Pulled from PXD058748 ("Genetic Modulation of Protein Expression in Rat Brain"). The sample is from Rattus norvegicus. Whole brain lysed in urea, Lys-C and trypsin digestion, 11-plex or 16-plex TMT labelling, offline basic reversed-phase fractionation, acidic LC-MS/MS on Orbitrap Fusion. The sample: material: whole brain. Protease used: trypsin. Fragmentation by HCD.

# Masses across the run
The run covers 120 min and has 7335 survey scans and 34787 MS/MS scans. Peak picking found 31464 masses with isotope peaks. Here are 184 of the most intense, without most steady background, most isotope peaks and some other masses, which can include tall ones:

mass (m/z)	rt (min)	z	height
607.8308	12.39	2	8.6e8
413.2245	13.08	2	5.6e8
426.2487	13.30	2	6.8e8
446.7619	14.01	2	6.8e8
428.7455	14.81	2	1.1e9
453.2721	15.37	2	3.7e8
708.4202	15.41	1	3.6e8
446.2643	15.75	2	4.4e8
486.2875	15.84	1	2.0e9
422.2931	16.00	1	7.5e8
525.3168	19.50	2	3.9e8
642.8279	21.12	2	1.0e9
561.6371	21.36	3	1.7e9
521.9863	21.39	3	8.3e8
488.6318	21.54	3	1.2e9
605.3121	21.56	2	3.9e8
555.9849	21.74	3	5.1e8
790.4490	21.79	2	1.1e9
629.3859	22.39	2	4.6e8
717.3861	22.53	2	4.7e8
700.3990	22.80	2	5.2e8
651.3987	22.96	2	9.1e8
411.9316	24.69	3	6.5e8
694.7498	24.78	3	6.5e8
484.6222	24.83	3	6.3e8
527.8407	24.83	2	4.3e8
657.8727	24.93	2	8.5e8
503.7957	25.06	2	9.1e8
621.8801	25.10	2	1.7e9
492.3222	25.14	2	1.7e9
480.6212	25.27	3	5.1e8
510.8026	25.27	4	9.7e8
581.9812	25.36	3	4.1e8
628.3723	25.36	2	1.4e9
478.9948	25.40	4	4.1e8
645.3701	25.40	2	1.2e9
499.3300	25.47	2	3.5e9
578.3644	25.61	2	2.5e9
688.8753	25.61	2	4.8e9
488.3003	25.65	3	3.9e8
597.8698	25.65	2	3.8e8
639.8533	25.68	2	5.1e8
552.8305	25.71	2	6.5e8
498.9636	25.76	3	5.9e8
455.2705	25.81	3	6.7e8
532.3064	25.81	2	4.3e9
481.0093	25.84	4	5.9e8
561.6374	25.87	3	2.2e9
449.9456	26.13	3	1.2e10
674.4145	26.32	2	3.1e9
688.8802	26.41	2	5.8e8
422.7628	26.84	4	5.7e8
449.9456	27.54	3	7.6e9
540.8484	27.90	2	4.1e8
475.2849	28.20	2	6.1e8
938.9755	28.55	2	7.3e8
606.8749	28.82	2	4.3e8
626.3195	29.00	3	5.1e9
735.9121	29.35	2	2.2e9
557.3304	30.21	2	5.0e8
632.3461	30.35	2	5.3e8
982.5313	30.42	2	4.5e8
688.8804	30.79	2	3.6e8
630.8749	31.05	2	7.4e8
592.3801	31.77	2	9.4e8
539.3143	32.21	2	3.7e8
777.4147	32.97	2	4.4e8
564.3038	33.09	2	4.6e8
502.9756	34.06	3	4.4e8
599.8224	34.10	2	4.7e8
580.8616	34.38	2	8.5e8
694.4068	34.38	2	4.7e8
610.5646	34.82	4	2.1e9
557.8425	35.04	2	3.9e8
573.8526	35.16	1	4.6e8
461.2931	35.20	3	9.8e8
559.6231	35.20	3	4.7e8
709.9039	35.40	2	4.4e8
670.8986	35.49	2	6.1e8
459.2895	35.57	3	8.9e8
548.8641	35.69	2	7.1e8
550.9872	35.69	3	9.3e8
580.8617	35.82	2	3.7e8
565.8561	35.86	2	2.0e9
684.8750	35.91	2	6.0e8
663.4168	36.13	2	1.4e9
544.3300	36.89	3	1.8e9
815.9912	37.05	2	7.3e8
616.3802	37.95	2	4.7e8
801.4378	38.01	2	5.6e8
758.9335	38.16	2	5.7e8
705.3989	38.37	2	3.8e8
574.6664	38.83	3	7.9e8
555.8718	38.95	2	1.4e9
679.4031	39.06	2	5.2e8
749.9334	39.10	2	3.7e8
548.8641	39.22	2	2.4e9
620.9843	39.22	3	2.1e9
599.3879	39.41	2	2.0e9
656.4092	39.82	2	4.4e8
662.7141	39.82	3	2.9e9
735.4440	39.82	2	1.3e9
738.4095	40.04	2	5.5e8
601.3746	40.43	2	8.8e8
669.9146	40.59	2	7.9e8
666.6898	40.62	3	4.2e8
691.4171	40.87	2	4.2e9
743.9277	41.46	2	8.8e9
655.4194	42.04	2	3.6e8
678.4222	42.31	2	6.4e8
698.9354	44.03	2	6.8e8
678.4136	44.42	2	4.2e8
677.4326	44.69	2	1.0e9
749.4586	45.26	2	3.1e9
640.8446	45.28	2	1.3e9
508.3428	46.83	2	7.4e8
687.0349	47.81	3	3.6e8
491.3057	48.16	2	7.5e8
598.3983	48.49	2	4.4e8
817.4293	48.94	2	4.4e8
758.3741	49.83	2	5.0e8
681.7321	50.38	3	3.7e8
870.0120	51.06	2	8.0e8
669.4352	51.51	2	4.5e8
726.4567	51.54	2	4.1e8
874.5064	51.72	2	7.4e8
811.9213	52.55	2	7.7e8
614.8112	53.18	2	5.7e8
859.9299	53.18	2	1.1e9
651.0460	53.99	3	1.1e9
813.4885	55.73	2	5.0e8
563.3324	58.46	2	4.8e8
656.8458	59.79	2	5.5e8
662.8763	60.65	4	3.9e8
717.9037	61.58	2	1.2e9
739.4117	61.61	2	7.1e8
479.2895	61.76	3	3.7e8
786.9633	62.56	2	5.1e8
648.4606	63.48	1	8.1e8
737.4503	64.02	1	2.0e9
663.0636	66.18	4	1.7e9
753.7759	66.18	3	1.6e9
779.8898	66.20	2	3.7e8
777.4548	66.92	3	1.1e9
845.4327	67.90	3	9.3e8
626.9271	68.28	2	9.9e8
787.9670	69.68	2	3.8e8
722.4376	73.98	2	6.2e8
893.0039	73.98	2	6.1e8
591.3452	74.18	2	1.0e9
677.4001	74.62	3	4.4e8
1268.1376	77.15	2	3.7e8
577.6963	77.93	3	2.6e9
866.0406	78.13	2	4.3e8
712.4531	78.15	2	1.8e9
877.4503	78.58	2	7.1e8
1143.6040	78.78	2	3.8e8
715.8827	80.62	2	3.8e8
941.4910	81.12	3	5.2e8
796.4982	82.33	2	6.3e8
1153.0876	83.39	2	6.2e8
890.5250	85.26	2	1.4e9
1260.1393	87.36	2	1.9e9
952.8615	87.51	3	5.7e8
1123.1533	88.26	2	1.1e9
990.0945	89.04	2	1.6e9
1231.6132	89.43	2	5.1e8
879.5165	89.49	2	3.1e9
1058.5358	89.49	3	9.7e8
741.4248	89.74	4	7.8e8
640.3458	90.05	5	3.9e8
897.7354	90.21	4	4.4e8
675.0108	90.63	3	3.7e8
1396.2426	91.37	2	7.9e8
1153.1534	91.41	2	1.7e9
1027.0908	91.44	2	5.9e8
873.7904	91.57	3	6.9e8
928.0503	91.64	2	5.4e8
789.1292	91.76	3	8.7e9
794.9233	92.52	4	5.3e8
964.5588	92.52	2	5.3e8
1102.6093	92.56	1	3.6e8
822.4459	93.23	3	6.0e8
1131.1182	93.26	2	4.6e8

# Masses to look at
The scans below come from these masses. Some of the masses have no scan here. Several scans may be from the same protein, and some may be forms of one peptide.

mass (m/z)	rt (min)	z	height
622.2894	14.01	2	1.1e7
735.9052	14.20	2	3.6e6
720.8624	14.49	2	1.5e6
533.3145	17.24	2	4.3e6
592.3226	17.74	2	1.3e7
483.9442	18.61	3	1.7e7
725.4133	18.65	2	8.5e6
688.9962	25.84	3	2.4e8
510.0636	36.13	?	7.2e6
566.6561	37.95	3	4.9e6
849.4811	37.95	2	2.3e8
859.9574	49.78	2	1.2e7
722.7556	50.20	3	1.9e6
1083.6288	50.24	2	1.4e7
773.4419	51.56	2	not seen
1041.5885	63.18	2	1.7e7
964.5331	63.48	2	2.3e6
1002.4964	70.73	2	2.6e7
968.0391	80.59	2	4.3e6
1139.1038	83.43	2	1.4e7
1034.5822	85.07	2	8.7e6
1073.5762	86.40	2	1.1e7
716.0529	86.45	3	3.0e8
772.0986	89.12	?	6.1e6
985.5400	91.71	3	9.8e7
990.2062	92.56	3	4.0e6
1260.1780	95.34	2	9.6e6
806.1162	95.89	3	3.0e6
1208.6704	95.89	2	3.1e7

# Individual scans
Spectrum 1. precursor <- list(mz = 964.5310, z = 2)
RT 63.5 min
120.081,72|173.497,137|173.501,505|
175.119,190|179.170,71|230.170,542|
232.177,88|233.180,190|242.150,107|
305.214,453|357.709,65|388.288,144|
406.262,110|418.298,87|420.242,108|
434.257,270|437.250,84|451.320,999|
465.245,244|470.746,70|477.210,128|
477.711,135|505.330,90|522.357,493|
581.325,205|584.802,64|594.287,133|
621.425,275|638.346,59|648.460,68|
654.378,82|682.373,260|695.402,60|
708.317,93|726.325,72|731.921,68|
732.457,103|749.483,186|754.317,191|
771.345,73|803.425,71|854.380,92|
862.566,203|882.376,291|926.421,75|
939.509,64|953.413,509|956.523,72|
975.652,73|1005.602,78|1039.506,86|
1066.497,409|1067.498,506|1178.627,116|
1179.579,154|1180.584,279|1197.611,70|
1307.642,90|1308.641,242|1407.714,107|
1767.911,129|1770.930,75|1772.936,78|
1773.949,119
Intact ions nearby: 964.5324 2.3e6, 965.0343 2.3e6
Peak labels:
- y1, 451.320
- y2, 522.357
- y3, 621.425
- y4, 749.483
- y5, 862.566
- y6, 975.652
- b1, 465.245
- b2, 594.287
- b3, 754.317
- b4, 882.376
- b5, 953.413
- b6, 1066.497
- b7, 1179.579
- b8, 1307.642
- y2-17, 505.330
- y4-17, 732.457
- a1, 437.250
- a3, 726.325
- a4, 854.380
- int(LQ), 242.150
- intact tag, 305.214
- b6 M+1, 1067.498
Likeliest peptide: [TMTpro]-C[Carbamidomethyl]EC[Carbamidomethyl]QALLQVAK[TMTpro] (high, 99%)
Source protein: cGMP-dependent 3',5'-cyclic phosphodiesterase (Pde2a, Q01062)

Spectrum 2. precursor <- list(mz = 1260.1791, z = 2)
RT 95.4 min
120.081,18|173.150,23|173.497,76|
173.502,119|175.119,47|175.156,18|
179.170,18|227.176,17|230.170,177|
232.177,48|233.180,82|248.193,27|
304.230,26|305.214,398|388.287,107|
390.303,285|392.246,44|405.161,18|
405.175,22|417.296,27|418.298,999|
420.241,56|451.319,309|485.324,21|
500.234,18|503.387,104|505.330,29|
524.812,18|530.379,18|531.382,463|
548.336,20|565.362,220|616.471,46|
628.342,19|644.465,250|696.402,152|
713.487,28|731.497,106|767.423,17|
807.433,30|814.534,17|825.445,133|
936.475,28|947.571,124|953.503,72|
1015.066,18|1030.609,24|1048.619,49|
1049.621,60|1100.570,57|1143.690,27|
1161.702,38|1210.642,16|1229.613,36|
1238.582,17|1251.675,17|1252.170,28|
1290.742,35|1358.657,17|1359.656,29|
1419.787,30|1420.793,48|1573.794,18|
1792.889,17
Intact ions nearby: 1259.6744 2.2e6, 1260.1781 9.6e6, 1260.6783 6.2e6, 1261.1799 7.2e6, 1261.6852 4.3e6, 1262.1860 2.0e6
Peak labels:
- y1, 451.319
- y2, 565.362
- y3, 696.402
- y4, 825.445
- y5, 953.503
- y6, 1100.570
- y7, 1229.613
- y8, 1358.657
- b1, 418.298
- b2, 531.382
- b3, 644.465
- b4, 731.497
- b6, 947.571
- b7, 1048.619
- b8, 1161.702
- b9, 1290.742
- b10, 1419.787
- y2-17, 548.336
- y4-18, 807.433
- y5-17, 936.475
- b4-18, 713.487
- b5-18, 814.534
- b7-18, 1030.609
- b8-18, 1143.690
- a1, 390.303
- a2, 503.387
- a3, 616.471
- prec-17^2, 1251.675
- int(IL), 227.176
- int(STDT), 405.161
- int(EFQ), 405.175
- F immonium, 120.081
- intact tag, 305.214
- b7 M+1, 1049.621
- prec-17^2 M+1, 1252.170
- b10 M+1, 1420.793
Likeliest peptide: [TMTpro]-LILSTDTLEEFQEMNK[TMTpro] (high, 99%)
Source protein: Ubiquinol-cytochrome-c reductase complex assembly factor 2 (Uqcc2, B5DFN3)

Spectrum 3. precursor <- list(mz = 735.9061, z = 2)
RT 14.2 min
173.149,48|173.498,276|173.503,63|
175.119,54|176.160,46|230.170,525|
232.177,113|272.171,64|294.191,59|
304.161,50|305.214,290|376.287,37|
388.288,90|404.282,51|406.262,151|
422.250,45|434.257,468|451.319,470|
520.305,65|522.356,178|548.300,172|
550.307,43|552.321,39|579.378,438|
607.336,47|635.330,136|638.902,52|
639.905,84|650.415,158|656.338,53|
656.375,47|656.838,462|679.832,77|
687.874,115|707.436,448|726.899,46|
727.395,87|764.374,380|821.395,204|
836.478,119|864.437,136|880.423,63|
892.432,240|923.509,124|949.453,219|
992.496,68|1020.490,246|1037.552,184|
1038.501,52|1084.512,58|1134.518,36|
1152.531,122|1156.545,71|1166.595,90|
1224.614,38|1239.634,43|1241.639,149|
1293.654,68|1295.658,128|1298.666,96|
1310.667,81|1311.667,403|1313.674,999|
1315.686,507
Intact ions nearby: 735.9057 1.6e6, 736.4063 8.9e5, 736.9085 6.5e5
Peak labels:
- y1, 451.319
- y2, 522.356
- y3, 579.378
- y4, 650.415
- y5, 707.436
- y6, 836.478
- y7, 923.509
- y8, 1037.552
- b1, 434.257
- b2, 548.300
- b3, 635.330
- b4, 764.374
- b5, 821.395
- b6, 892.432
- b7, 949.453
- b8, 1020.490
- a1, 406.262
- a2, 520.305
- a3, 607.336
- a6, 864.437
- a8, 992.496
- prec-18^2, 726.899
- prec-17^2, 727.395
- intact tag, 305.214
Likeliest peptide: [TMTpro]-ENSEGAGAK[TMTpro] (high, 99%)
Source protein: Prefoldin subunit 2 (Pfdn2, B0BN18)

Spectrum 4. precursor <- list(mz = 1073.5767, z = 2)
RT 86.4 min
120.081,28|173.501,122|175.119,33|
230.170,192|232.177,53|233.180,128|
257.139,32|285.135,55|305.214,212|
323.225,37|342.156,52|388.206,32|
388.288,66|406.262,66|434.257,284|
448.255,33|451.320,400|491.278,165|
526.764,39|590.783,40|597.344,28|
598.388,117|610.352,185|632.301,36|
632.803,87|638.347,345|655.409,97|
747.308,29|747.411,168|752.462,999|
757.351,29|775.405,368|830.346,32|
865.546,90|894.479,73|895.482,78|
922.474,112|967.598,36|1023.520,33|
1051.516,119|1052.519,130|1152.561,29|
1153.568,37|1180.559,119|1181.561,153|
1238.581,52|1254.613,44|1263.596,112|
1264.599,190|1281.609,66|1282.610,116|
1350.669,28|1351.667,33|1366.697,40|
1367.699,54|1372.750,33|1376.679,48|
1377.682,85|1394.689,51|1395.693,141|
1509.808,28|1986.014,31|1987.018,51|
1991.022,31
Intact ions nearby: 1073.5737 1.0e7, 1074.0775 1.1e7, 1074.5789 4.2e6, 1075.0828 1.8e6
Peak labels:
- y1, 451.320
- y2, 598.388
- y3, 655.409
- y4, 752.462
- y5, 865.546
- b1, 434.257
- b2, 491.278
- b3, 638.347
- b4, 775.405
- b5, 922.474
- b6, 1051.516
- b7, 1180.559
- b7^2, 590.783
- b8, 1281.609
- b9, 1394.689
- b8-18, 1263.596
- b8-18^2, 632.301
- b9-18, 1376.679
- a1, 406.262
- a3, 610.352
- a4, 747.411
- a5, 894.479
- a6, 1023.520
- a7, 1152.561
- a9, 1366.697
- int(FH-28), 257.139
- int(FH), 285.135
- int(GFH), 342.156
- F immonium, 120.081
- intact tag, 305.214
- a5 M+1, 895.482
- b6 M+1, 1052.519
- a7 M+1, 1153.568
- b7 M+1, 1181.561
- a9 M+1, 1367.699
Likeliest peptide: [TMTpro]-EGFHFEETLPGFK[TMTpro] (high, 99%)
Source protein: RCG40012, isoform CRA_a (Pgm2l1, A6I6M0)

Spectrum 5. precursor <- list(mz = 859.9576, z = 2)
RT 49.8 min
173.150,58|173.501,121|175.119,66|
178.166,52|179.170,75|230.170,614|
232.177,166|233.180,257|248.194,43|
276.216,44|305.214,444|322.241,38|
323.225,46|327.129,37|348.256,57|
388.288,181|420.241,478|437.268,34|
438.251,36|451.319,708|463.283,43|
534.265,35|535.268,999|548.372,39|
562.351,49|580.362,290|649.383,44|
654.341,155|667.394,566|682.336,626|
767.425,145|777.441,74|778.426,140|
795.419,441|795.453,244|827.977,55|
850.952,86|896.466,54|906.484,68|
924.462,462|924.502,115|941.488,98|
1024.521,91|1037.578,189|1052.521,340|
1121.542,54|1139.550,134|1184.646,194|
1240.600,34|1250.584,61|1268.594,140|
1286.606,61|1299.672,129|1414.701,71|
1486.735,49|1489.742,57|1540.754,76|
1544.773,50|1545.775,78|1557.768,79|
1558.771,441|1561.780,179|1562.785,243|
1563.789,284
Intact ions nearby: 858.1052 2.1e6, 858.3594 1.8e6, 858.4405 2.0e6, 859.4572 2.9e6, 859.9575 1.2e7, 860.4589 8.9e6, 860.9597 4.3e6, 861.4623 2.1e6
Peak labels:
- y1, 451.319
- y2, 580.362
- y3, 667.394
- y4, 795.453
- y5, 924.502
- y6, 1037.578
- y7, 1184.646
- y8, 1299.672
- b1, 420.241
- b2, 535.268
- b3, 682.336
- b4, 795.419
- b5, 924.462
- b6, 1052.521
- b7, 1139.550
- b8, 1268.594
- y2-18, 562.351
- y3-18, 649.383
- y4-18, 777.441
- y4-17, 778.426
- y5-18, 906.484
- b7-18, 1121.542
- b8-18, 1250.584
- a3, 654.341
- a4, 767.425
- a5, 896.466
- a6, 1024.521
- a8, 1240.600
- prec-18^2, 850.952
- intact tag, 305.214
Likeliest peptide: [TMTpro]-DDFLEQSEK[TMTpro] (high, 99%)
Source protein: Serpin family F member 2 (Serpinf2, A0A8I6AQI7)

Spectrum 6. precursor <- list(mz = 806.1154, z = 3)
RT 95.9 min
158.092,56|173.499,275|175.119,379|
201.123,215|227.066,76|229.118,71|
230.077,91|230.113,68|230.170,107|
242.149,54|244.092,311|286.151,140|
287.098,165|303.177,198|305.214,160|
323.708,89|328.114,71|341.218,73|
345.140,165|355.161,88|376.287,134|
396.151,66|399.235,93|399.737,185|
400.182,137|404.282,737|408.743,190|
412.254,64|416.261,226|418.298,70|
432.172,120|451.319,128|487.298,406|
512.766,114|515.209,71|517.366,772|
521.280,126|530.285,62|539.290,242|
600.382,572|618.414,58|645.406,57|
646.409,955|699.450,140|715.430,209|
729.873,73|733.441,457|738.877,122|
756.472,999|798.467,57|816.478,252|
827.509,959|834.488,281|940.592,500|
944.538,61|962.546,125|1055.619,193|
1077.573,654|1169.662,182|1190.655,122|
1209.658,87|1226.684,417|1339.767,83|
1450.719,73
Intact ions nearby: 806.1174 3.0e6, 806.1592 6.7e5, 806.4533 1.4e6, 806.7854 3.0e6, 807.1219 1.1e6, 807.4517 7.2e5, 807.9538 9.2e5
Peak labels:
- y1, 175.119
- y2, 303.177
- y3, 416.261
- y4, 487.298
- y5, 600.382
- y6, 699.450
- y7, 756.472
- y8, 827.509
- y9, 940.592
- y10, 1055.619
- y11, 1169.662
- y12, 1226.684
- y13, 1339.767
- b1, 404.282
- b2, 517.366
- b3, 646.409
- b4, 733.441
- b5, 834.488
- b6, 962.546
- b7, 1077.573
- b8, 1190.655
- y1-17, 158.092
- y2-17, 286.151
- y3-17, 399.235
- y12-17, 1209.658
- b4-18, 715.430
- b5-18, 816.478
- b6-18, 944.538
- a1, 376.287
- a3, 618.414
- int(DL-28), 201.123
- int(DL), 229.118
- int(ND), 230.077
- int(TQ), 230.113
- int(LQ), 242.149
- int(QD), 244.092
- int(GND), 287.098
- int(LAGV), 341.218
- int(TQD), 345.140
- int(DLGN), 400.182
- int(STQD), 432.172
- intact tag, 305.214
Likeliest peptide: [TMTpro]-VIESTQDLGNDLAGVLALQR (high, 99%)
Source protein: Spectrin beta chain, non-erythrocytic 2 (Sptbn2, Q9QWN8)

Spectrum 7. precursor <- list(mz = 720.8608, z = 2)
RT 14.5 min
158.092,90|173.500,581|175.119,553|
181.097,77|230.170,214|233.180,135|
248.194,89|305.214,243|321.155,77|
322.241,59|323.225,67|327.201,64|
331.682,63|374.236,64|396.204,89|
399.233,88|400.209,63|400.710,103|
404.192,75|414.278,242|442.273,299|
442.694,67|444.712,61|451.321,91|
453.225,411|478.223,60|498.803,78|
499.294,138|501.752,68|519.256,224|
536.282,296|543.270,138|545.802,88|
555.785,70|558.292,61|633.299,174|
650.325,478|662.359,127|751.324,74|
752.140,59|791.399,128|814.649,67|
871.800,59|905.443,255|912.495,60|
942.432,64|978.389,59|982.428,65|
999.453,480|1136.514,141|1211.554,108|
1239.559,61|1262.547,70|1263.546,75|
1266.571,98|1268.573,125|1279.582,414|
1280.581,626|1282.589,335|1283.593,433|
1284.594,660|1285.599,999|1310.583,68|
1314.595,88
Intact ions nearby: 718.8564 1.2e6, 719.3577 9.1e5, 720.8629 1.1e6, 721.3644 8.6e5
Peak labels:
- y1, 175.119
- y4, 536.282
- y5, 650.325
- y7, 942.432
- y8, 999.453
- b1, 442.273
- b2, 499.294
- b3, 662.359
- b4, 791.399
- b4^2, 396.204
- b5, 905.443
- b5^2, 453.225
- b6^2, 501.752
- y1-17, 158.092
- y2-17, 321.155
- y4-17, 519.256
- y5-17, 633.299
- y8-17, 982.428
- b5-17^2, 444.712
- b7-18^2, 543.270
- a1, 414.278
- intact tag, 305.214
Likeliest peptide: [TMTpro]-HGYENPTYR (high, 99%)
Source protein: Amyloid beta precursor like protein 1 (Aplp1, A6J9X4)

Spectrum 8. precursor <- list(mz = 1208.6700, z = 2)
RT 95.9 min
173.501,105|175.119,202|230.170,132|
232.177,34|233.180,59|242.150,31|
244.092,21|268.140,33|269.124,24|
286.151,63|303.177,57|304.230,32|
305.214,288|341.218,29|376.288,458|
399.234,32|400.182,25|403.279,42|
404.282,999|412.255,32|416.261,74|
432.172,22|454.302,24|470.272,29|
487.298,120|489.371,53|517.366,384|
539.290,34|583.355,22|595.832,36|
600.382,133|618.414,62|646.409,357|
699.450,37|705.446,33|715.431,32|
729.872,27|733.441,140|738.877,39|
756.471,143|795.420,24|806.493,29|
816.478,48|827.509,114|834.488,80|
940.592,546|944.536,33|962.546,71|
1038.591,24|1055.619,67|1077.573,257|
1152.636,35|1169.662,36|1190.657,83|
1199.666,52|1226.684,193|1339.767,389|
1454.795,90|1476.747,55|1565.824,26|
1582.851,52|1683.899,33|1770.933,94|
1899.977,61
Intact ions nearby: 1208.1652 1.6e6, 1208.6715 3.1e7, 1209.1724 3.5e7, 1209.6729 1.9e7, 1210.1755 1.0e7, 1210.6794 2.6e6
Same neutral mass as scan 6, at another charge and at about the same time. Recurring here: scan 6's y6, y7, y8, y9, y10, y11, y12 and y13.
Peak labels:
- y1, 175.119
- y2, 303.177
- y3, 416.261
- y4, 487.298
- y5, 600.382
- y6, 699.450
- y7, 756.471
- y8, 827.509
- y9, 940.592
- y10, 1055.619
- y11, 1169.662
- y12, 1226.684
- y13, 1339.767
- y14, 1454.795
- y15, 1582.851
- y16, 1683.899
- y17, 1770.933
- y18, 1899.977
- b1, 404.282
- b2, 517.366
- b3, 646.409
- b4, 733.441
- b5, 834.488
- b6, 962.546
- b7, 1077.573
- b8, 1190.657
- b11, 1476.747
- y2-17, 286.151
- y3-17, 399.234
- y4-17, 470.272
- y5-17, 583.355
- y10-17, 1038.591
- y11-17, 1152.636
- y15-17, 1565.824
- b4-18, 715.431
- b5-18, 816.478
- b6-18, 944.536
- a1, 376.288
- a2, 489.371
- a3, 618.414
- a4, 705.446
- a5, 806.493
- prec-18^2, 1199.666
- int(LQ), 242.150
- int(QD), 244.092
- int(LAGV), 341.218
- int(DLGN), 400.182
- int(STQD), 432.172
- intact tag, 305.214
Likeliest peptide: [TMTpro]-VIESTQDLGNDLAGVLALQR (high, 99%)
Source protein: Spectrin beta chain, non-erythrocytic 2 (Sptbn2, Q9QWN8)

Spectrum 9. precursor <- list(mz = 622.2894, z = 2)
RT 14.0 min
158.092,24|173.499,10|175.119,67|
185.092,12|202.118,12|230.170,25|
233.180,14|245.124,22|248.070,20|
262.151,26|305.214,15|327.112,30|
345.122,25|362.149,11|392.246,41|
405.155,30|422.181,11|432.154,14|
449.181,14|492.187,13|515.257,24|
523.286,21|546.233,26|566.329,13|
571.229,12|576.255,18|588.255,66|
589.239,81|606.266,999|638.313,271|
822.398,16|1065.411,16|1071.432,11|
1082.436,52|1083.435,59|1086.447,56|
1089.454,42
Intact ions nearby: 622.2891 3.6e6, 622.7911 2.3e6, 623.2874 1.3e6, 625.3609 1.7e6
Peak labels:
- y1, 175.119
- y2, 262.151
- y3, 422.181
- y5, 606.266
- b1, 392.246
- b2, 523.286
- b3, 638.313
- b5, 822.398
- y1-17, 158.092
- y2-17, 245.124
- y3-17, 405.155
- y4-17, 492.187
- y5-18, 588.255
- y5-17, 589.239
- int(PS), 185.092
- int(SC[Carbamidomethyl]), 248.070
- int(PSC[Carbamidomethyl]-18), 327.112
- int(PSC[Carbamidomethyl]), 345.122
- int(PSC[Carbamidomethyl]S), 432.154
- intact tag, 305.214
Likeliest peptide: [TMTpro]-SMDPSC[Carbamidomethyl]SR (high, 99%)
Source protein: Myeloid-associated differentiation marker (Myadm, Q6VBQ5)

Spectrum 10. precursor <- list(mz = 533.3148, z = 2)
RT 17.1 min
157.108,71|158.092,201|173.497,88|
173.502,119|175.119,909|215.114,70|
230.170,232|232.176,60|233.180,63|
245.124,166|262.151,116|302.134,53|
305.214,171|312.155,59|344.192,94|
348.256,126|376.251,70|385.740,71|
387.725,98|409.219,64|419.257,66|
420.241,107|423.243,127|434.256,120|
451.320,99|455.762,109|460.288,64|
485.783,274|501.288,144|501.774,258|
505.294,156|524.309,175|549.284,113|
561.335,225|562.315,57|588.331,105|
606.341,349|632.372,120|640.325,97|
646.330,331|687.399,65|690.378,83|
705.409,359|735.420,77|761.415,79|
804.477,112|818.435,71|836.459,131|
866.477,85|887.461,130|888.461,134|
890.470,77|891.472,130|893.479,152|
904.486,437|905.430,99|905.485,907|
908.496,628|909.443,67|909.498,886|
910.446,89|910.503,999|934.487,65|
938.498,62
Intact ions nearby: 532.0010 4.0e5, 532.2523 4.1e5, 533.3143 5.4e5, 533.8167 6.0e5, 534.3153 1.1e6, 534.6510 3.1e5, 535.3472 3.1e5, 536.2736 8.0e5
Peak labels:
- y1, 175.119
- y2, 262.151
- y4, 460.288
- y5, 561.335
- y6, 690.378
- b1, 376.251
- b2, 505.294
- b3, 606.341
- b4, 705.409
- b5, 804.477
- y1-18, 157.108
- y1-17, 158.092
- y2-17, 245.124
- y3-17, 344.192
- b3-18, 588.331
- b4-18, 687.399
- a1, 348.256
- prec-18^2, 524.309
- intact tag, 305.214
Likeliest peptide: [TMTpro]-AETVVSR (high, 98%)
Source protein: Leucine zipper protein 1 (Luzp1, G3V7L9)

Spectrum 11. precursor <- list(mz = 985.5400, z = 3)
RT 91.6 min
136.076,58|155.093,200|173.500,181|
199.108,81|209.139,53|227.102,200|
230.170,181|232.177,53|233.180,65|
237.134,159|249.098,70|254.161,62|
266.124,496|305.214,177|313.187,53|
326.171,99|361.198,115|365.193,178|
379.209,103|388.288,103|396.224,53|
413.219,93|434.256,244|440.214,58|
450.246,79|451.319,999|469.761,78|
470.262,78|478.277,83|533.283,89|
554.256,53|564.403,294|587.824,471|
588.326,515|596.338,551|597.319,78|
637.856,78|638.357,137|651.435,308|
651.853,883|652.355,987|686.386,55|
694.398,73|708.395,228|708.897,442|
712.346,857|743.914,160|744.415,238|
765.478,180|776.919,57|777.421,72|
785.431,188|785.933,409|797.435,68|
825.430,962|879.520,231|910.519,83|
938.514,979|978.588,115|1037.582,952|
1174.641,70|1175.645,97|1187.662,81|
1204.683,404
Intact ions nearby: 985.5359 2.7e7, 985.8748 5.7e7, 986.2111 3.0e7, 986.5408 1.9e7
Peak labels:
- y1, 451.319
- y2, 564.403
- y3, 651.435
- y4, 765.478
- y5, 879.520
- y6, 978.588
- y8, 1204.683
- b1, 434.256
- b2, 597.319
- b3, 712.346
- b4, 825.430
- b5, 938.514
- b6, 1037.582
- b7, 1174.641
- b7^2, 587.824
- b8^2, 651.853
- b9^2, 708.395
- b10^2, 743.914
- y8-17, 1187.662
- b11-18^2, 785.431
- a4, 797.435
- a5, 910.519
- int(PE-28), 199.108
- int(VH-28), 209.139
- int(PE), 227.102
- int(VH), 237.134
- int(HQ), 266.124
- int(QLA), 313.187
- int(PEV), 326.171
- int(VHQ), 365.193
- int(HQL), 379.209
- int(PEVN), 440.214
- int(HQLA), 450.246
- int(IVHQ), 478.277
- int(PEVNN), 554.256
- Y immonium, 136.076
- intact tag, 305.214
- b7^2 M+1, 588.326
- b8^2 M+1, 652.355
- b10^2 M+1, 744.415
- b7 M+1, 1175.645
Likeliest peptide: [TMTpro]-EYDLIVHQLATYPEVNNSIK[TMTpro] (high, 99%)
Source protein: Vacuolar protein sorting-associated protein 26A (Vps26a, Q6AY86)

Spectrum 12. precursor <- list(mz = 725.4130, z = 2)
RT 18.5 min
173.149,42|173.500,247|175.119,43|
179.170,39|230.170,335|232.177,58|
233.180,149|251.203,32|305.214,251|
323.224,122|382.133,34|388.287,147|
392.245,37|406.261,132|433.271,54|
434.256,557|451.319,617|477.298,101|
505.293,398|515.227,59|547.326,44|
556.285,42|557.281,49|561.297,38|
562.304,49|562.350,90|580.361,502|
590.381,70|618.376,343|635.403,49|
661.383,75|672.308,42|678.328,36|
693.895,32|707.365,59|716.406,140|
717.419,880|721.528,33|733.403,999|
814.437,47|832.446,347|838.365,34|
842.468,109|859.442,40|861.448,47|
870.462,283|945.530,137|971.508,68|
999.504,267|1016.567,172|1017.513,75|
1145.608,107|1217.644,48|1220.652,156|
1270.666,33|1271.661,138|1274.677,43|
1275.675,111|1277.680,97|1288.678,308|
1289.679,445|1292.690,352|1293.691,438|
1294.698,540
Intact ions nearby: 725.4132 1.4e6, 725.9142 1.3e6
Peak labels:
- y1, 451.319
- y2, 580.361
- y3, 717.419
- y4, 832.446
- y5, 945.530
- y6, 1016.567
- b1, 434.256
- b2, 505.293
- b3, 618.376
- b4, 733.403
- b5, 870.462
- b6, 999.504
- y2-18, 562.350
- y4-18, 814.437
- a1, 406.261
- a2, 477.298
- a3, 590.381
- a5, 842.468
- a6, 971.508
- prec-18^2, 716.406
- int(DHE), 382.133
- intact tag, 305.214
Likeliest peptide: [TMTpro]-EAIDHEK[TMTpro] (high, 99%)
Source protein: Ribosomal protein S6 kinase alpha-1 (Rps6ka1, Q63531)

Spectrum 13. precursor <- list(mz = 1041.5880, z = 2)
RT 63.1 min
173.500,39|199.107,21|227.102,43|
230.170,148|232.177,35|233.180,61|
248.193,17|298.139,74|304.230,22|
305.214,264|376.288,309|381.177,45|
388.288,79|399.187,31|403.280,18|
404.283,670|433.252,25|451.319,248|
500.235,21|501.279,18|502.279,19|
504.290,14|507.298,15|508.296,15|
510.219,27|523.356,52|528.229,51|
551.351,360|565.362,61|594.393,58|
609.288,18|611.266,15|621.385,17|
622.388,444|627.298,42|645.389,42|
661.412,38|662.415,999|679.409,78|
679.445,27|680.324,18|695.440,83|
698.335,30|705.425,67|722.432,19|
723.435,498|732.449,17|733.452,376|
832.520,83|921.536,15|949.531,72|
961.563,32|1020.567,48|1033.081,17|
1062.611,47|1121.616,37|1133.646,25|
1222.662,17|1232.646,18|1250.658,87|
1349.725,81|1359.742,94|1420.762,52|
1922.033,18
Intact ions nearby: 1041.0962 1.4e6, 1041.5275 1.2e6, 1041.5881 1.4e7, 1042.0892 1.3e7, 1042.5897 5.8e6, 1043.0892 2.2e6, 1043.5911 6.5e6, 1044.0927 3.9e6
Peak labels:
- y1, 451.319
- y2, 565.362
- y3, 662.415
- y4, 733.452
- y5, 832.520
- y6, 961.563
- y7, 1062.611
- y8, 1133.646
- y10, 1359.742
- b1, 404.283
- b2, 551.351
- b3, 622.388
- b4, 723.435
- b6, 949.531
- b7, 1020.567
- b8, 1121.616
- b9, 1250.658
- b10, 1349.725
- b11, 1420.762
- y3-17, 645.389
- b4-18, 705.425
- b9-18, 1232.646
- a1, 376.288
- a2, 523.356
- a3, 594.393
- a4, 695.440
- a6, 921.536
- a9, 1222.662
- prec-17^2, 1033.081
- int(TP), 199.107
- int(PE), 227.102
- int(PEA), 298.139
- int(ATPE), 399.187
- int(PEATE), 528.229
- int(PEATEV), 627.298
- intact tag, 305.214
Likeliest peptide: [TMTpro]-VFATPEATEVAPNK[TMTpro] (high, 99%)
Source protein: Basal cell adhesion molecule (Bcam, Q9ESS6)

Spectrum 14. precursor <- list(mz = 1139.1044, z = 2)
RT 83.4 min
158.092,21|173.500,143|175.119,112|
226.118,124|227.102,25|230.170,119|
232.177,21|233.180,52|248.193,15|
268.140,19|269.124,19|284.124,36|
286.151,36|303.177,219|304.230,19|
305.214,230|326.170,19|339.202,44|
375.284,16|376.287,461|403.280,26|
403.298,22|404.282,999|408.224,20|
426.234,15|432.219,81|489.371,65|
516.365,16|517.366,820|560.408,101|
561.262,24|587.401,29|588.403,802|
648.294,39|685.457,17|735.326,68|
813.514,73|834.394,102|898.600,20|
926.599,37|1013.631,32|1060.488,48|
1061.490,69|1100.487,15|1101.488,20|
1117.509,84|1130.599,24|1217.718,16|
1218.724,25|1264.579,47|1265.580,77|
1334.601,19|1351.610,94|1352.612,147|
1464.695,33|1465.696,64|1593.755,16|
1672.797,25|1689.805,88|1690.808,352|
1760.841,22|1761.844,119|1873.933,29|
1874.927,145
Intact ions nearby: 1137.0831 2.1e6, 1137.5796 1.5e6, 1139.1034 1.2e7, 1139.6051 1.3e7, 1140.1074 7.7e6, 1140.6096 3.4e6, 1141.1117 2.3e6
Peak labels:
- y1, 175.119
- y2, 303.177
- y3, 432.219
- y4, 561.262
- y5, 648.294
- y6, 735.326
- y7, 834.394
- y9, 1060.488
- y10, 1117.509
- y11, 1264.579
- y12, 1351.610
- y13, 1464.695
- y15, 1689.805
- y16, 1760.841
- y17, 1873.933
- b1, 404.282
- b2, 517.366
- b3, 588.403
- b4, 685.457
- b5, 813.514
- b6, 926.599
- b7, 1013.631
- b9, 1217.718
- y1-17, 158.092
- y2-17, 286.151
- y10-17, 1100.487
- a1, 376.287
- a2, 489.371
- a3, 560.408
- a6, 898.600
- prec-17^2, 1130.599
- int(PQ), 226.118
- int(PE), 227.102
- int(GPE), 284.124
- int(PEV), 326.170
- int(PQI), 339.202
- int(PQIS), 426.234
- intact tag, 305.214
- y10-17 M+1, 1101.488
- y12 M+1, 1352.612
Likeliest peptide: [TMTpro]-VLAPQISFGPEVSSEEQR (high, 99%)
Source protein: Ribosyldihydronicotinamide dehydrogenase [quinone] (Nqo2, Q6AY80)

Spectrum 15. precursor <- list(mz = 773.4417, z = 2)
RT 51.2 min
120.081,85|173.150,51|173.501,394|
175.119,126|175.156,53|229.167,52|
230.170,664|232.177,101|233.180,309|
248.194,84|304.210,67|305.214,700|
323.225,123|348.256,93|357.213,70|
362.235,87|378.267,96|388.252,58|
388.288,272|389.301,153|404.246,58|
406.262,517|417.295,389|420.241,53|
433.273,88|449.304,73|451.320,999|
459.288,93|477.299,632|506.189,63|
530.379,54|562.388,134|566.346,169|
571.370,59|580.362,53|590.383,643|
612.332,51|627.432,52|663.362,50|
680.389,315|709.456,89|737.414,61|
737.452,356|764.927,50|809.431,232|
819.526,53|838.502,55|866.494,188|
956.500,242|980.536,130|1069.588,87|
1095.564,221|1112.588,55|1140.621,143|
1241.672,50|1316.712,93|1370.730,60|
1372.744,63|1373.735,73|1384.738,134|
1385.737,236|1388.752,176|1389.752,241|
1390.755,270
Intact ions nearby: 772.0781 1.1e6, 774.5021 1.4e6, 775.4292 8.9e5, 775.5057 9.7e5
Peak labels:
- y1, 451.320
- y2, 566.346
- y3, 680.389
- y4, 809.431
- y5, 956.500
- y6, 1069.588
- y7, 1140.621
- b1, 406.262
- b2, 477.299
- b3, 590.383
- b4, 737.452
- b5, 866.494
- b6, 980.536
- b7, 1095.564
- y3-17, 663.362
- b2-18, 459.288
- a1, 378.267
- a2, 449.304
- a3, 562.388
- a4, 709.456
- a5, 838.502
- prec-17^2, 764.927
- int(FEND), 506.189
- F immonium, 120.081
- intact tag, 305.214
Likeliest peptide: [TMTpro]-TALFENDK[TMTpro] (high, 99%)
Source protein: Leucine zipper protein 1 (Luzp1, G3V7L9)

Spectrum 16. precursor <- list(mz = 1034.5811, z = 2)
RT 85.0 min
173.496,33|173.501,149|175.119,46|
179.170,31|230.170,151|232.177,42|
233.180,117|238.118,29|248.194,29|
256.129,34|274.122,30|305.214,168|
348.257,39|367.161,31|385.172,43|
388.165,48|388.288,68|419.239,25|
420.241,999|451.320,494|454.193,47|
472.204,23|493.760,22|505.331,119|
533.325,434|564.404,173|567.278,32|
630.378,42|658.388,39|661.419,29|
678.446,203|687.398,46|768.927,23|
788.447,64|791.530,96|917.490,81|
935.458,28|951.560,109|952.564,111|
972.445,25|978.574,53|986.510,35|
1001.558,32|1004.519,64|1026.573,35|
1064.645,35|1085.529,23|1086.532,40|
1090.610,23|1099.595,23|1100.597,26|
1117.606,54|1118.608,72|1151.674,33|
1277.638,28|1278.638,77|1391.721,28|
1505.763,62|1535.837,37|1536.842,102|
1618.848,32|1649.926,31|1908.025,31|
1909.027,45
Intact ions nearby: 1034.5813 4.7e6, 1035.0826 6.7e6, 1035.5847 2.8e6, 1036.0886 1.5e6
Peak labels:
- y1, 451.320
- y2, 564.404
- y3, 678.446
- y4, 791.530
- y5, 951.560
- y6, 1064.645
- y7, 1151.674
- y11, 1535.837
- b1, 420.241
- b2, 533.325
- b3, 630.378
- b4, 687.398
- b5, 788.447
- b6, 917.490
- b7, 1004.519
- b8, 1117.606
- b9, 1277.638
- y3-17, 661.419
- b7-18, 986.510
- b8-18, 1099.595
- a2, 505.331
- int(PGT-18), 238.118
- int(PGT), 256.129
- int(IC[Carbamidomethyl]), 274.122
- int(PGTE), 385.172
- int(C[Carbamidomethyl]LN), 388.165
- int(PGTES), 472.204
- intact tag, 305.214
- y5 M+1, 952.564
- b8-18 M+1, 1100.597
- b8 M+1, 1118.608
Likeliest peptide: [TMTpro]-DLPGTESIC[Carbamidomethyl]LNIK[TMTpro] (high, 99%)
Source protein: PNMA family member 8B (Pnma8b, D3ZQN3)

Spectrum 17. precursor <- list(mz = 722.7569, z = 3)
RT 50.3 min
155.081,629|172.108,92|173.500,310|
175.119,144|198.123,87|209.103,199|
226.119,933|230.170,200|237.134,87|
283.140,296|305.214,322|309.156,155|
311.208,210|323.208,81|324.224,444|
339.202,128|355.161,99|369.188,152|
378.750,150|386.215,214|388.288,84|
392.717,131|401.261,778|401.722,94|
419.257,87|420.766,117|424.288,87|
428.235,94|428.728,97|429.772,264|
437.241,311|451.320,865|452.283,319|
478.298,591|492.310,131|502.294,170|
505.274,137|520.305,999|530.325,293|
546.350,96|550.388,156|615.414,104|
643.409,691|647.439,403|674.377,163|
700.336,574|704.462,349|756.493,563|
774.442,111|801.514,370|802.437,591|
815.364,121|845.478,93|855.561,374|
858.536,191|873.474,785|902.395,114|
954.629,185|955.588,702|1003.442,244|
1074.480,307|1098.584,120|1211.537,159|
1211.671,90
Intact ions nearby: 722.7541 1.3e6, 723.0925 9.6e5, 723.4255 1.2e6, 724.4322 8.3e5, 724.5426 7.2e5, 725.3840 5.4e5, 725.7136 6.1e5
Peak labels:
- y1, 451.320
- y2, 550.388
- y3, 647.439
- y3^2, 324.224
- y4, 704.462
- y5, 801.514
- y5^2, 401.261
- y6, 858.536
- y6^2, 429.772
- y7, 955.588
- y7^2, 478.298
- b2, 419.257
- b3, 520.305
- b5, 674.377
- b6, 802.437
- b7, 873.474
- b10, 1098.584
- b11, 1211.671
- b3-18, 502.294
- a3, 492.310
- a6, 774.442
- a7, 845.478
- int(PG), 155.081
- int(APG), 226.119
- int(PGQ), 283.140
- int(PGPG), 309.156
- int(PGAL), 339.202
- int(PGPGPV), 505.274
- intact tag, 305.214
Likeliest peptide: [TMTpro]-GGTPGQAPGALPGPGPVK[TMTpro] (high, 99%)
Source protein: Dynactin subunit 1 (Dctn1, P28023)

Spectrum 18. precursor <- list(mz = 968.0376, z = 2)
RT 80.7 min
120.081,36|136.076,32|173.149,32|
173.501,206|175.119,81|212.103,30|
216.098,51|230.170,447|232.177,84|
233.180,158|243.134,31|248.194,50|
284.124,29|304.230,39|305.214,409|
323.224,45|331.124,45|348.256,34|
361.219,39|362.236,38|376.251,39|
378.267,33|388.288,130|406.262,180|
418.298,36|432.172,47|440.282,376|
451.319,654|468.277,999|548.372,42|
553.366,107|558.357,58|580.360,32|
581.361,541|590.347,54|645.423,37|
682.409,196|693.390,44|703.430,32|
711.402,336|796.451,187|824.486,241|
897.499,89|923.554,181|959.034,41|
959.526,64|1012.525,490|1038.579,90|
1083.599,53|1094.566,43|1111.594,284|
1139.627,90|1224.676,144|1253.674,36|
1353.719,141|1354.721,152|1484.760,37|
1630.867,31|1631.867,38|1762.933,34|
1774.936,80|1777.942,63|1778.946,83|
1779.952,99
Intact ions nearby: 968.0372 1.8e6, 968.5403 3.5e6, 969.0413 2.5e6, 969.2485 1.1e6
Peak labels:
- y1, 451.319
- y3, 711.402
- y4, 824.486
- y5, 923.554
- y6, 1038.579
- y7, 1139.627
- y8, 1253.674
- y9, 1354.721
- b1, 468.277
- b2, 581.361
- b3, 682.409
- b4, 796.451
- b5, 897.499
- b6, 1012.525
- b7, 1111.594
- b8, 1224.676
- b9, 1353.719
- b10, 1484.760
- y3-18, 693.390
- b7-17, 1094.566
- a1, 440.282
- a2, 553.366
- a7, 1083.599
- prec-18^2, 959.034
- prec-17^2, 959.526
- int(TN), 216.098
- int(LE), 243.134
- int(NTD), 331.124
- int(TNTD), 432.172
- Y immonium, 136.076
- intact tag, 305.214
Likeliest peptide: [TMTpro]-YITNTDVLEMK[TMTpro] (high, 99%)
Source protein: Transmembrane emp24 domain-containing protein 5 (Tmed5, Q6AXN3)

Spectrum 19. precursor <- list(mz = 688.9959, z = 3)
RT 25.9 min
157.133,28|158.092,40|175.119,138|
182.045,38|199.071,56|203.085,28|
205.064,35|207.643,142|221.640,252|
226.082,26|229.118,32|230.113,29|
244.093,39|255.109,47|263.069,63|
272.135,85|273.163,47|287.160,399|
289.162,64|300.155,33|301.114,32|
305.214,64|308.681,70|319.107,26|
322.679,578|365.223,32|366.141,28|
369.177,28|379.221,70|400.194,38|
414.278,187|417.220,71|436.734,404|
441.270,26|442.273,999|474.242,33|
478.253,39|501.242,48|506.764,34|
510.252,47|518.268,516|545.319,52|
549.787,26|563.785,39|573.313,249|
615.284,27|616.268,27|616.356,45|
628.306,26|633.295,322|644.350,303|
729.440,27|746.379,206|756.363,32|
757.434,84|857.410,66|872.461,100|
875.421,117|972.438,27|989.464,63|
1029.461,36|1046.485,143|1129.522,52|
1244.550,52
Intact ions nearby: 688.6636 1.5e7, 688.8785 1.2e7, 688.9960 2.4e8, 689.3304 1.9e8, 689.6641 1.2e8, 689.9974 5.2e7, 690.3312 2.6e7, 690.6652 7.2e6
Peak labels:
- y1, 175.119
- y2, 289.162
- y3, 417.220
- y4, 518.268
- y5, 633.295
- y6, 746.379
- y7, 875.421
- y8, 989.464
- y9, 1046.485
- b1, 442.273
- b1^2, 221.640
- b2, 573.313
- b2^2, 287.160
- b3, 644.350
- b3^2, 322.679
- b4, 757.434
- b4^2, 379.221
- b5, 872.461
- b5^2, 436.734
- b6^2, 510.252
- y1-17, 158.092
- y2-17, 272.135
- y3-17, 400.194
- y4-17, 501.242
- y5-18, 615.284
- y5-17, 616.268
- y7-18, 857.410
- y8-17, 972.438
- y9-17, 1029.461
- y10-64, 1129.522
- y11-64, 1244.550
- a1, 414.278
- a2, 545.319
- a3, 616.356
- a4, 729.440
- int(MA), 203.085
- int(M[Oxidation]G), 205.064
- int(NE-18), 226.082
- int(LD), 229.118
- int(TQ), 230.113
- int(NE), 244.093
- int(DM[Oxidation]), 263.069
- int(ALD), 300.155
- int(GNE), 301.114
- int(M[Oxidation]GN), 319.107
- intact tag, 305.214
Likeliest peptide: [TMTpro]-HMALDM[Oxidation]GNEIDTQNR (high, 99%)
Source protein: Synaptosomal-associated protein 25 (Snap25, P60881)

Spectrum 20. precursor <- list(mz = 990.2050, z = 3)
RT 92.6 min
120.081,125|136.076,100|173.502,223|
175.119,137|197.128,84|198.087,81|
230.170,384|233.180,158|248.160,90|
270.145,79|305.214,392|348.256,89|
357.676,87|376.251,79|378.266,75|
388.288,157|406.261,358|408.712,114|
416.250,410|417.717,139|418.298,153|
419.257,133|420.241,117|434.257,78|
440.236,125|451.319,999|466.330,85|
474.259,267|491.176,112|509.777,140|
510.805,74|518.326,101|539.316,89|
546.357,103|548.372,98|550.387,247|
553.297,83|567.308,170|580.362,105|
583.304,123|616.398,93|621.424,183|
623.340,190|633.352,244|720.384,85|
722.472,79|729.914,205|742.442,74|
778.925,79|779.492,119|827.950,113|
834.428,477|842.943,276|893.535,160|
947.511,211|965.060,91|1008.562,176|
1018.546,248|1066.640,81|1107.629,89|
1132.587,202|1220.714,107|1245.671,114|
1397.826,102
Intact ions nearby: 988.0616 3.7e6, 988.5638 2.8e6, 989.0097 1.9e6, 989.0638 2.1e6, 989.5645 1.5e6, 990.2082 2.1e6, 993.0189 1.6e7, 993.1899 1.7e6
Peak labels:
- y1, 451.319
- y2, 550.387
- y3, 621.424
- y4, 722.472
- y5, 779.492
- y6, 893.535
- y7, 1008.562
- y8, 1107.629
- y9, 1220.714
- b1, 419.257
- b2, 518.326
- b3, 633.352
- b4, 720.384
- b5, 834.428
- b6, 947.511
- b7, 1018.546
- b8, 1132.587
- b9, 1245.671
- intact tag, 305.214
Likeliest peptide: [TMTpro]-NVDSNLANLIM[Oxidation]NEIVDNGTAVK[TMTpro] (high, 99%)
Source protein: Spastin (Spast, B2RYN7)

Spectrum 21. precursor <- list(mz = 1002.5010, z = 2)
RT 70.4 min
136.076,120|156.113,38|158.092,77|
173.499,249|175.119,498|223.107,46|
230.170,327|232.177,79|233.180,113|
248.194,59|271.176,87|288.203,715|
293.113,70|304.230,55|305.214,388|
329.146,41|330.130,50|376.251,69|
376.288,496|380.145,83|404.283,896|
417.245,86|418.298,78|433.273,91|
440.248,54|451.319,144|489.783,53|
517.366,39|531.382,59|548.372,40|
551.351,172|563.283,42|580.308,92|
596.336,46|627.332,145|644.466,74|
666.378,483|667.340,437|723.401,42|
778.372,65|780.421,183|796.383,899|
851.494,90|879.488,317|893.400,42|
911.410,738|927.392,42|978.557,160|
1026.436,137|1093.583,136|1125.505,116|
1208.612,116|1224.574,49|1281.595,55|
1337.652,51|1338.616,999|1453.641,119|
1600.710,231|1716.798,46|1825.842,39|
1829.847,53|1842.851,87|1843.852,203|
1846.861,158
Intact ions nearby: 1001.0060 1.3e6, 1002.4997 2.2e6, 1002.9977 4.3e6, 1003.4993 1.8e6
Peak labels:
- y1, 175.119
- y2, 288.203
- y3, 417.245
- y4, 580.308
- y5, 667.340
- y6, 796.383
- y7, 911.410
- y8, 1026.436
- y9, 1125.505
- y10, 1224.574
- y11, 1281.595
- y12, 1338.616
- y13, 1453.641
- y14, 1600.710
- b1, 404.283
- b2, 551.351
- b3, 666.378
- b4, 723.401
- b5, 780.421
- b6, 879.488
- b7, 978.557
- b8, 1093.583
- b9, 1208.612
- b10, 1337.652
- b13, 1716.798
- y1-17, 158.092
- y2-17, 271.176
- y4-17, 563.283
- y6-18, 778.372
- y7-18, 893.400
- a1, 376.288
- a6, 851.494
- int(YE), 293.113
- int(DGGV), 329.146
- int(VDD), 330.130
- int(ESY), 380.145
- Y immonium, 136.076
- intact tag, 305.214
Likeliest peptide: [TMTpro]-VFDGGVVDDESYEIR (high, 99%)
Source protein: cGMP-dependent 3',5'-cyclic phosphodiesterase (Pde2a, Q01062)

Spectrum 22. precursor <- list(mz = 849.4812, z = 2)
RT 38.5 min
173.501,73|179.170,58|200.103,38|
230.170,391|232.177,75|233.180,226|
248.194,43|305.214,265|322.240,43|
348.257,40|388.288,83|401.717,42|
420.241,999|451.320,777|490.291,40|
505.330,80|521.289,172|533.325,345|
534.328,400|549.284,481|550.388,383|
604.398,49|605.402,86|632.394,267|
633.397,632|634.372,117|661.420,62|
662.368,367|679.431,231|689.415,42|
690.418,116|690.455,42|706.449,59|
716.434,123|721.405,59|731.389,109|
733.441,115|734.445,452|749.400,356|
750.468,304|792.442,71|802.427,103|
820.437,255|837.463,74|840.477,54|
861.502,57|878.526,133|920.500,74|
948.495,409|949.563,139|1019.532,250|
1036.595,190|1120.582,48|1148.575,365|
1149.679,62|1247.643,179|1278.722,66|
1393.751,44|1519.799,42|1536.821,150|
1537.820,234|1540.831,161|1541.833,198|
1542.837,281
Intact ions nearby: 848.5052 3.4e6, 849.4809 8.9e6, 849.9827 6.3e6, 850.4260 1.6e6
Peak labels:
- y1, 451.320
- y2, 550.388
- y3, 679.431
- y4, 750.468
- y5, 878.526
- y6, 949.563
- y7, 1036.595
- y8, 1149.679
- y9, 1278.722
- b1, 420.241
- b2, 549.284
- b3, 662.368
- b4, 749.400
- b5, 820.437
- b6, 948.495
- b7, 1019.532
- b8, 1148.575
- b9, 1247.643
- y3-18, 661.420
- y4-17, 733.441
- y5-17, 861.502
- b4-18, 731.389
- b5-18, 802.427
- a2, 521.289
- a3, 634.372
- a4, 721.405
- a5, 792.442
- a6, 920.500
- a8, 1120.582
- prec-18^2, 840.477
- int(AQ), 200.103
- intact tag, 305.214
Likeliest peptide: [TMTpro]-DELSAQAEVK[TMTpro] (high, 99%)
Source protein: Spectrin beta chain, non-erythrocytic 2 (Sptbn2, Q9QWN8)

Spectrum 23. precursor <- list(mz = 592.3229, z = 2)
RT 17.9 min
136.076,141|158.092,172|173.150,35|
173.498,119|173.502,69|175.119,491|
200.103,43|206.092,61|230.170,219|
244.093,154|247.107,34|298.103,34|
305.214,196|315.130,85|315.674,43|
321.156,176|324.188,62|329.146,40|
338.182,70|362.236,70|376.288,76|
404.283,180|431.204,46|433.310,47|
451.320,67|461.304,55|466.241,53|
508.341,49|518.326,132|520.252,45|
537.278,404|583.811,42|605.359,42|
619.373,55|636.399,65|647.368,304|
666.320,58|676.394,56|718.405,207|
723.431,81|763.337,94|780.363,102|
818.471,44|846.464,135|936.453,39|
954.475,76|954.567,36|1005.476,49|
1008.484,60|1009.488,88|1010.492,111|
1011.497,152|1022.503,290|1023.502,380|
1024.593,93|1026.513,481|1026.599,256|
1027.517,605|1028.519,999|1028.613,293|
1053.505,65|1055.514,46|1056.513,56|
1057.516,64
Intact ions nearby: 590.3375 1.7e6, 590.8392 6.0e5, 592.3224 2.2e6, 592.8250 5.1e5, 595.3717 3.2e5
Peak labels:
- y1, 175.119
- y2, 338.182
- y3, 466.241
- y4, 537.278
- y5, 666.320
- y6, 780.363
- b1, 404.283
- b2, 518.326
- b3, 647.368
- b4, 718.405
- b5, 846.464
- y1-17, 158.092
- y2-17, 321.156
- y4-17, 520.252
- y6-17, 763.337
- a1, 376.288
- a3, 619.373
- a5, 818.471
- prec-17^2, 583.811
- int(NEA), 315.130
- int(EAQ), 329.146
- Y immonium, 136.076
- intact tag, 305.214
Likeliest peptide: [TMTpro]-VNEAQYR (high, 99%)
Source protein: cGMP-dependent 3',5'-cyclic phosphodiesterase (Pde2a, Q01062)

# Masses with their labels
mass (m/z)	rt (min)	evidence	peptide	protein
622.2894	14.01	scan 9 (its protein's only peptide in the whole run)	[TMTpro]-SMDPSC[Carbamidomethyl]SR	Myadm (rests on one peptide)
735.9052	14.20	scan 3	[TMTpro]-ENSEGAGAK[TMTpro]	Pfdn2
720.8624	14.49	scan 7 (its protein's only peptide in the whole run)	[TMTpro]-HGYENPTYR	Aplp1 (rests on one peptide)
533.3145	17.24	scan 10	[TMTpro]-AETVVSR	Luzp1
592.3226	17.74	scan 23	[TMTpro]-VNEAQYR	Pde2a
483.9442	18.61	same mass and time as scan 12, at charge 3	[TMTpro]-EAIDHEK[TMTpro]	Rps6ka1
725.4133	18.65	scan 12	[TMTpro]-EAIDHEK[TMTpro]	Rps6ka1
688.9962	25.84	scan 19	[TMTpro]-HMALDM[Oxidation]GNEIDTQNR	Snap25
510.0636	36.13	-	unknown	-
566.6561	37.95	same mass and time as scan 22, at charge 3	[TMTpro]-DELSAQAEVK[TMTpro]	Sptbn2
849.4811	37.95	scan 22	[TMTpro]-DELSAQAEVK[TMTpro]	Sptbn2
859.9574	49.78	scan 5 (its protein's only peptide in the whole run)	[TMTpro]-DDFLEQSEK[TMTpro]	Serpinf2 (rests on one peptide)
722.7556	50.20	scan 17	[TMTpro]-GGTPGQAPGALPGPGPVK[TMTpro]	Dctn1
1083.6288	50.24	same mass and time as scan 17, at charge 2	[TMTpro]-GGTPGQAPGALPGPGPVK[TMTpro]	Dctn1
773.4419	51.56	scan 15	[TMTpro]-TALFENDK[TMTpro]	Luzp1
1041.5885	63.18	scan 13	[TMTpro]-VFATPEATEVAPNK[TMTpro]	Bcam
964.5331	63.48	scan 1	[TMTpro]-C[Carbamidomethyl]EC[Carbamidomethyl]QALLQVAK[TMTpro]	Pde2a
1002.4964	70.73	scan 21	[TMTpro]-VFDGGVVDDESYEIR	Pde2a
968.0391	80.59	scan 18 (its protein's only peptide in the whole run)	[TMTpro]-YITNTDVLEMK[TMTpro]	Tmed5 (rests on one peptide)
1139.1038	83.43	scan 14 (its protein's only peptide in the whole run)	[TMTpro]-VLAPQISFGPEVSSEEQR	Nqo2 (rests on one peptide)
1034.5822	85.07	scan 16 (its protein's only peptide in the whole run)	[TMTpro]-DLPGTESIC[Carbamidomethyl]LNIK[TMTpro]	Pnma8b (rests on one peptide)
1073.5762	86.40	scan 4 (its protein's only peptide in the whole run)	[TMTpro]-EGFHFEETLPGFK[TMTpro]	Pgm2l1 (rests on one peptide)
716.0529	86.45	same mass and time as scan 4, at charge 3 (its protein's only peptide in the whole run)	[TMTpro]-EGFHFEETLPGFK[TMTpro]	Pgm2l1 (rests on one peptide)
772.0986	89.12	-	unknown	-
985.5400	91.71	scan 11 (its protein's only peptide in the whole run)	[TMTpro]-EYDLIVHQLATYPEVNNSIK[TMTpro]	Vps26a (rests on one peptide)
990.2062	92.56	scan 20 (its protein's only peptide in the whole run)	[TMTpro]-NVDSNLANLIM[Oxidation]NEIVDNGTAVK[TMTpro]	Spast (rests on one peptide)
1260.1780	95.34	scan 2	[TMTpro]-LILSTDTLEEFQEMNK[TMTpro]	Uqcc2
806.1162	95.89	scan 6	[TMTpro]-VIESTQDLGNDLAGVLALQR	Sptbn2
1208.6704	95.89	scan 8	[TMTpro]-VIESTQDLGNDLAGVLALQR	Sptbn2

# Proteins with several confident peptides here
- Scans 1, 21 and 23: 3 peptides of cGMP-dependent 3',5'-cyclic phosphodiesterase (Pde2a, Q01062). These scans cover residues 379-389, 432-446 and 545-551 of its 928 residues.
- Scans 6, 8 and 22: 2 peptides of Spectrin beta chain, non-erythrocytic 2 (Sptbn2, Q9QWN8). These scans cover residues 980-999 and 1619-1628 of its 2388 residues.
- Scans 10 and 15: 2 peptides of Leucine zipper protein 1 (Luzp1, G3V7L9). These scans cover residues 703-710 and 871-877 of its 1073 residues.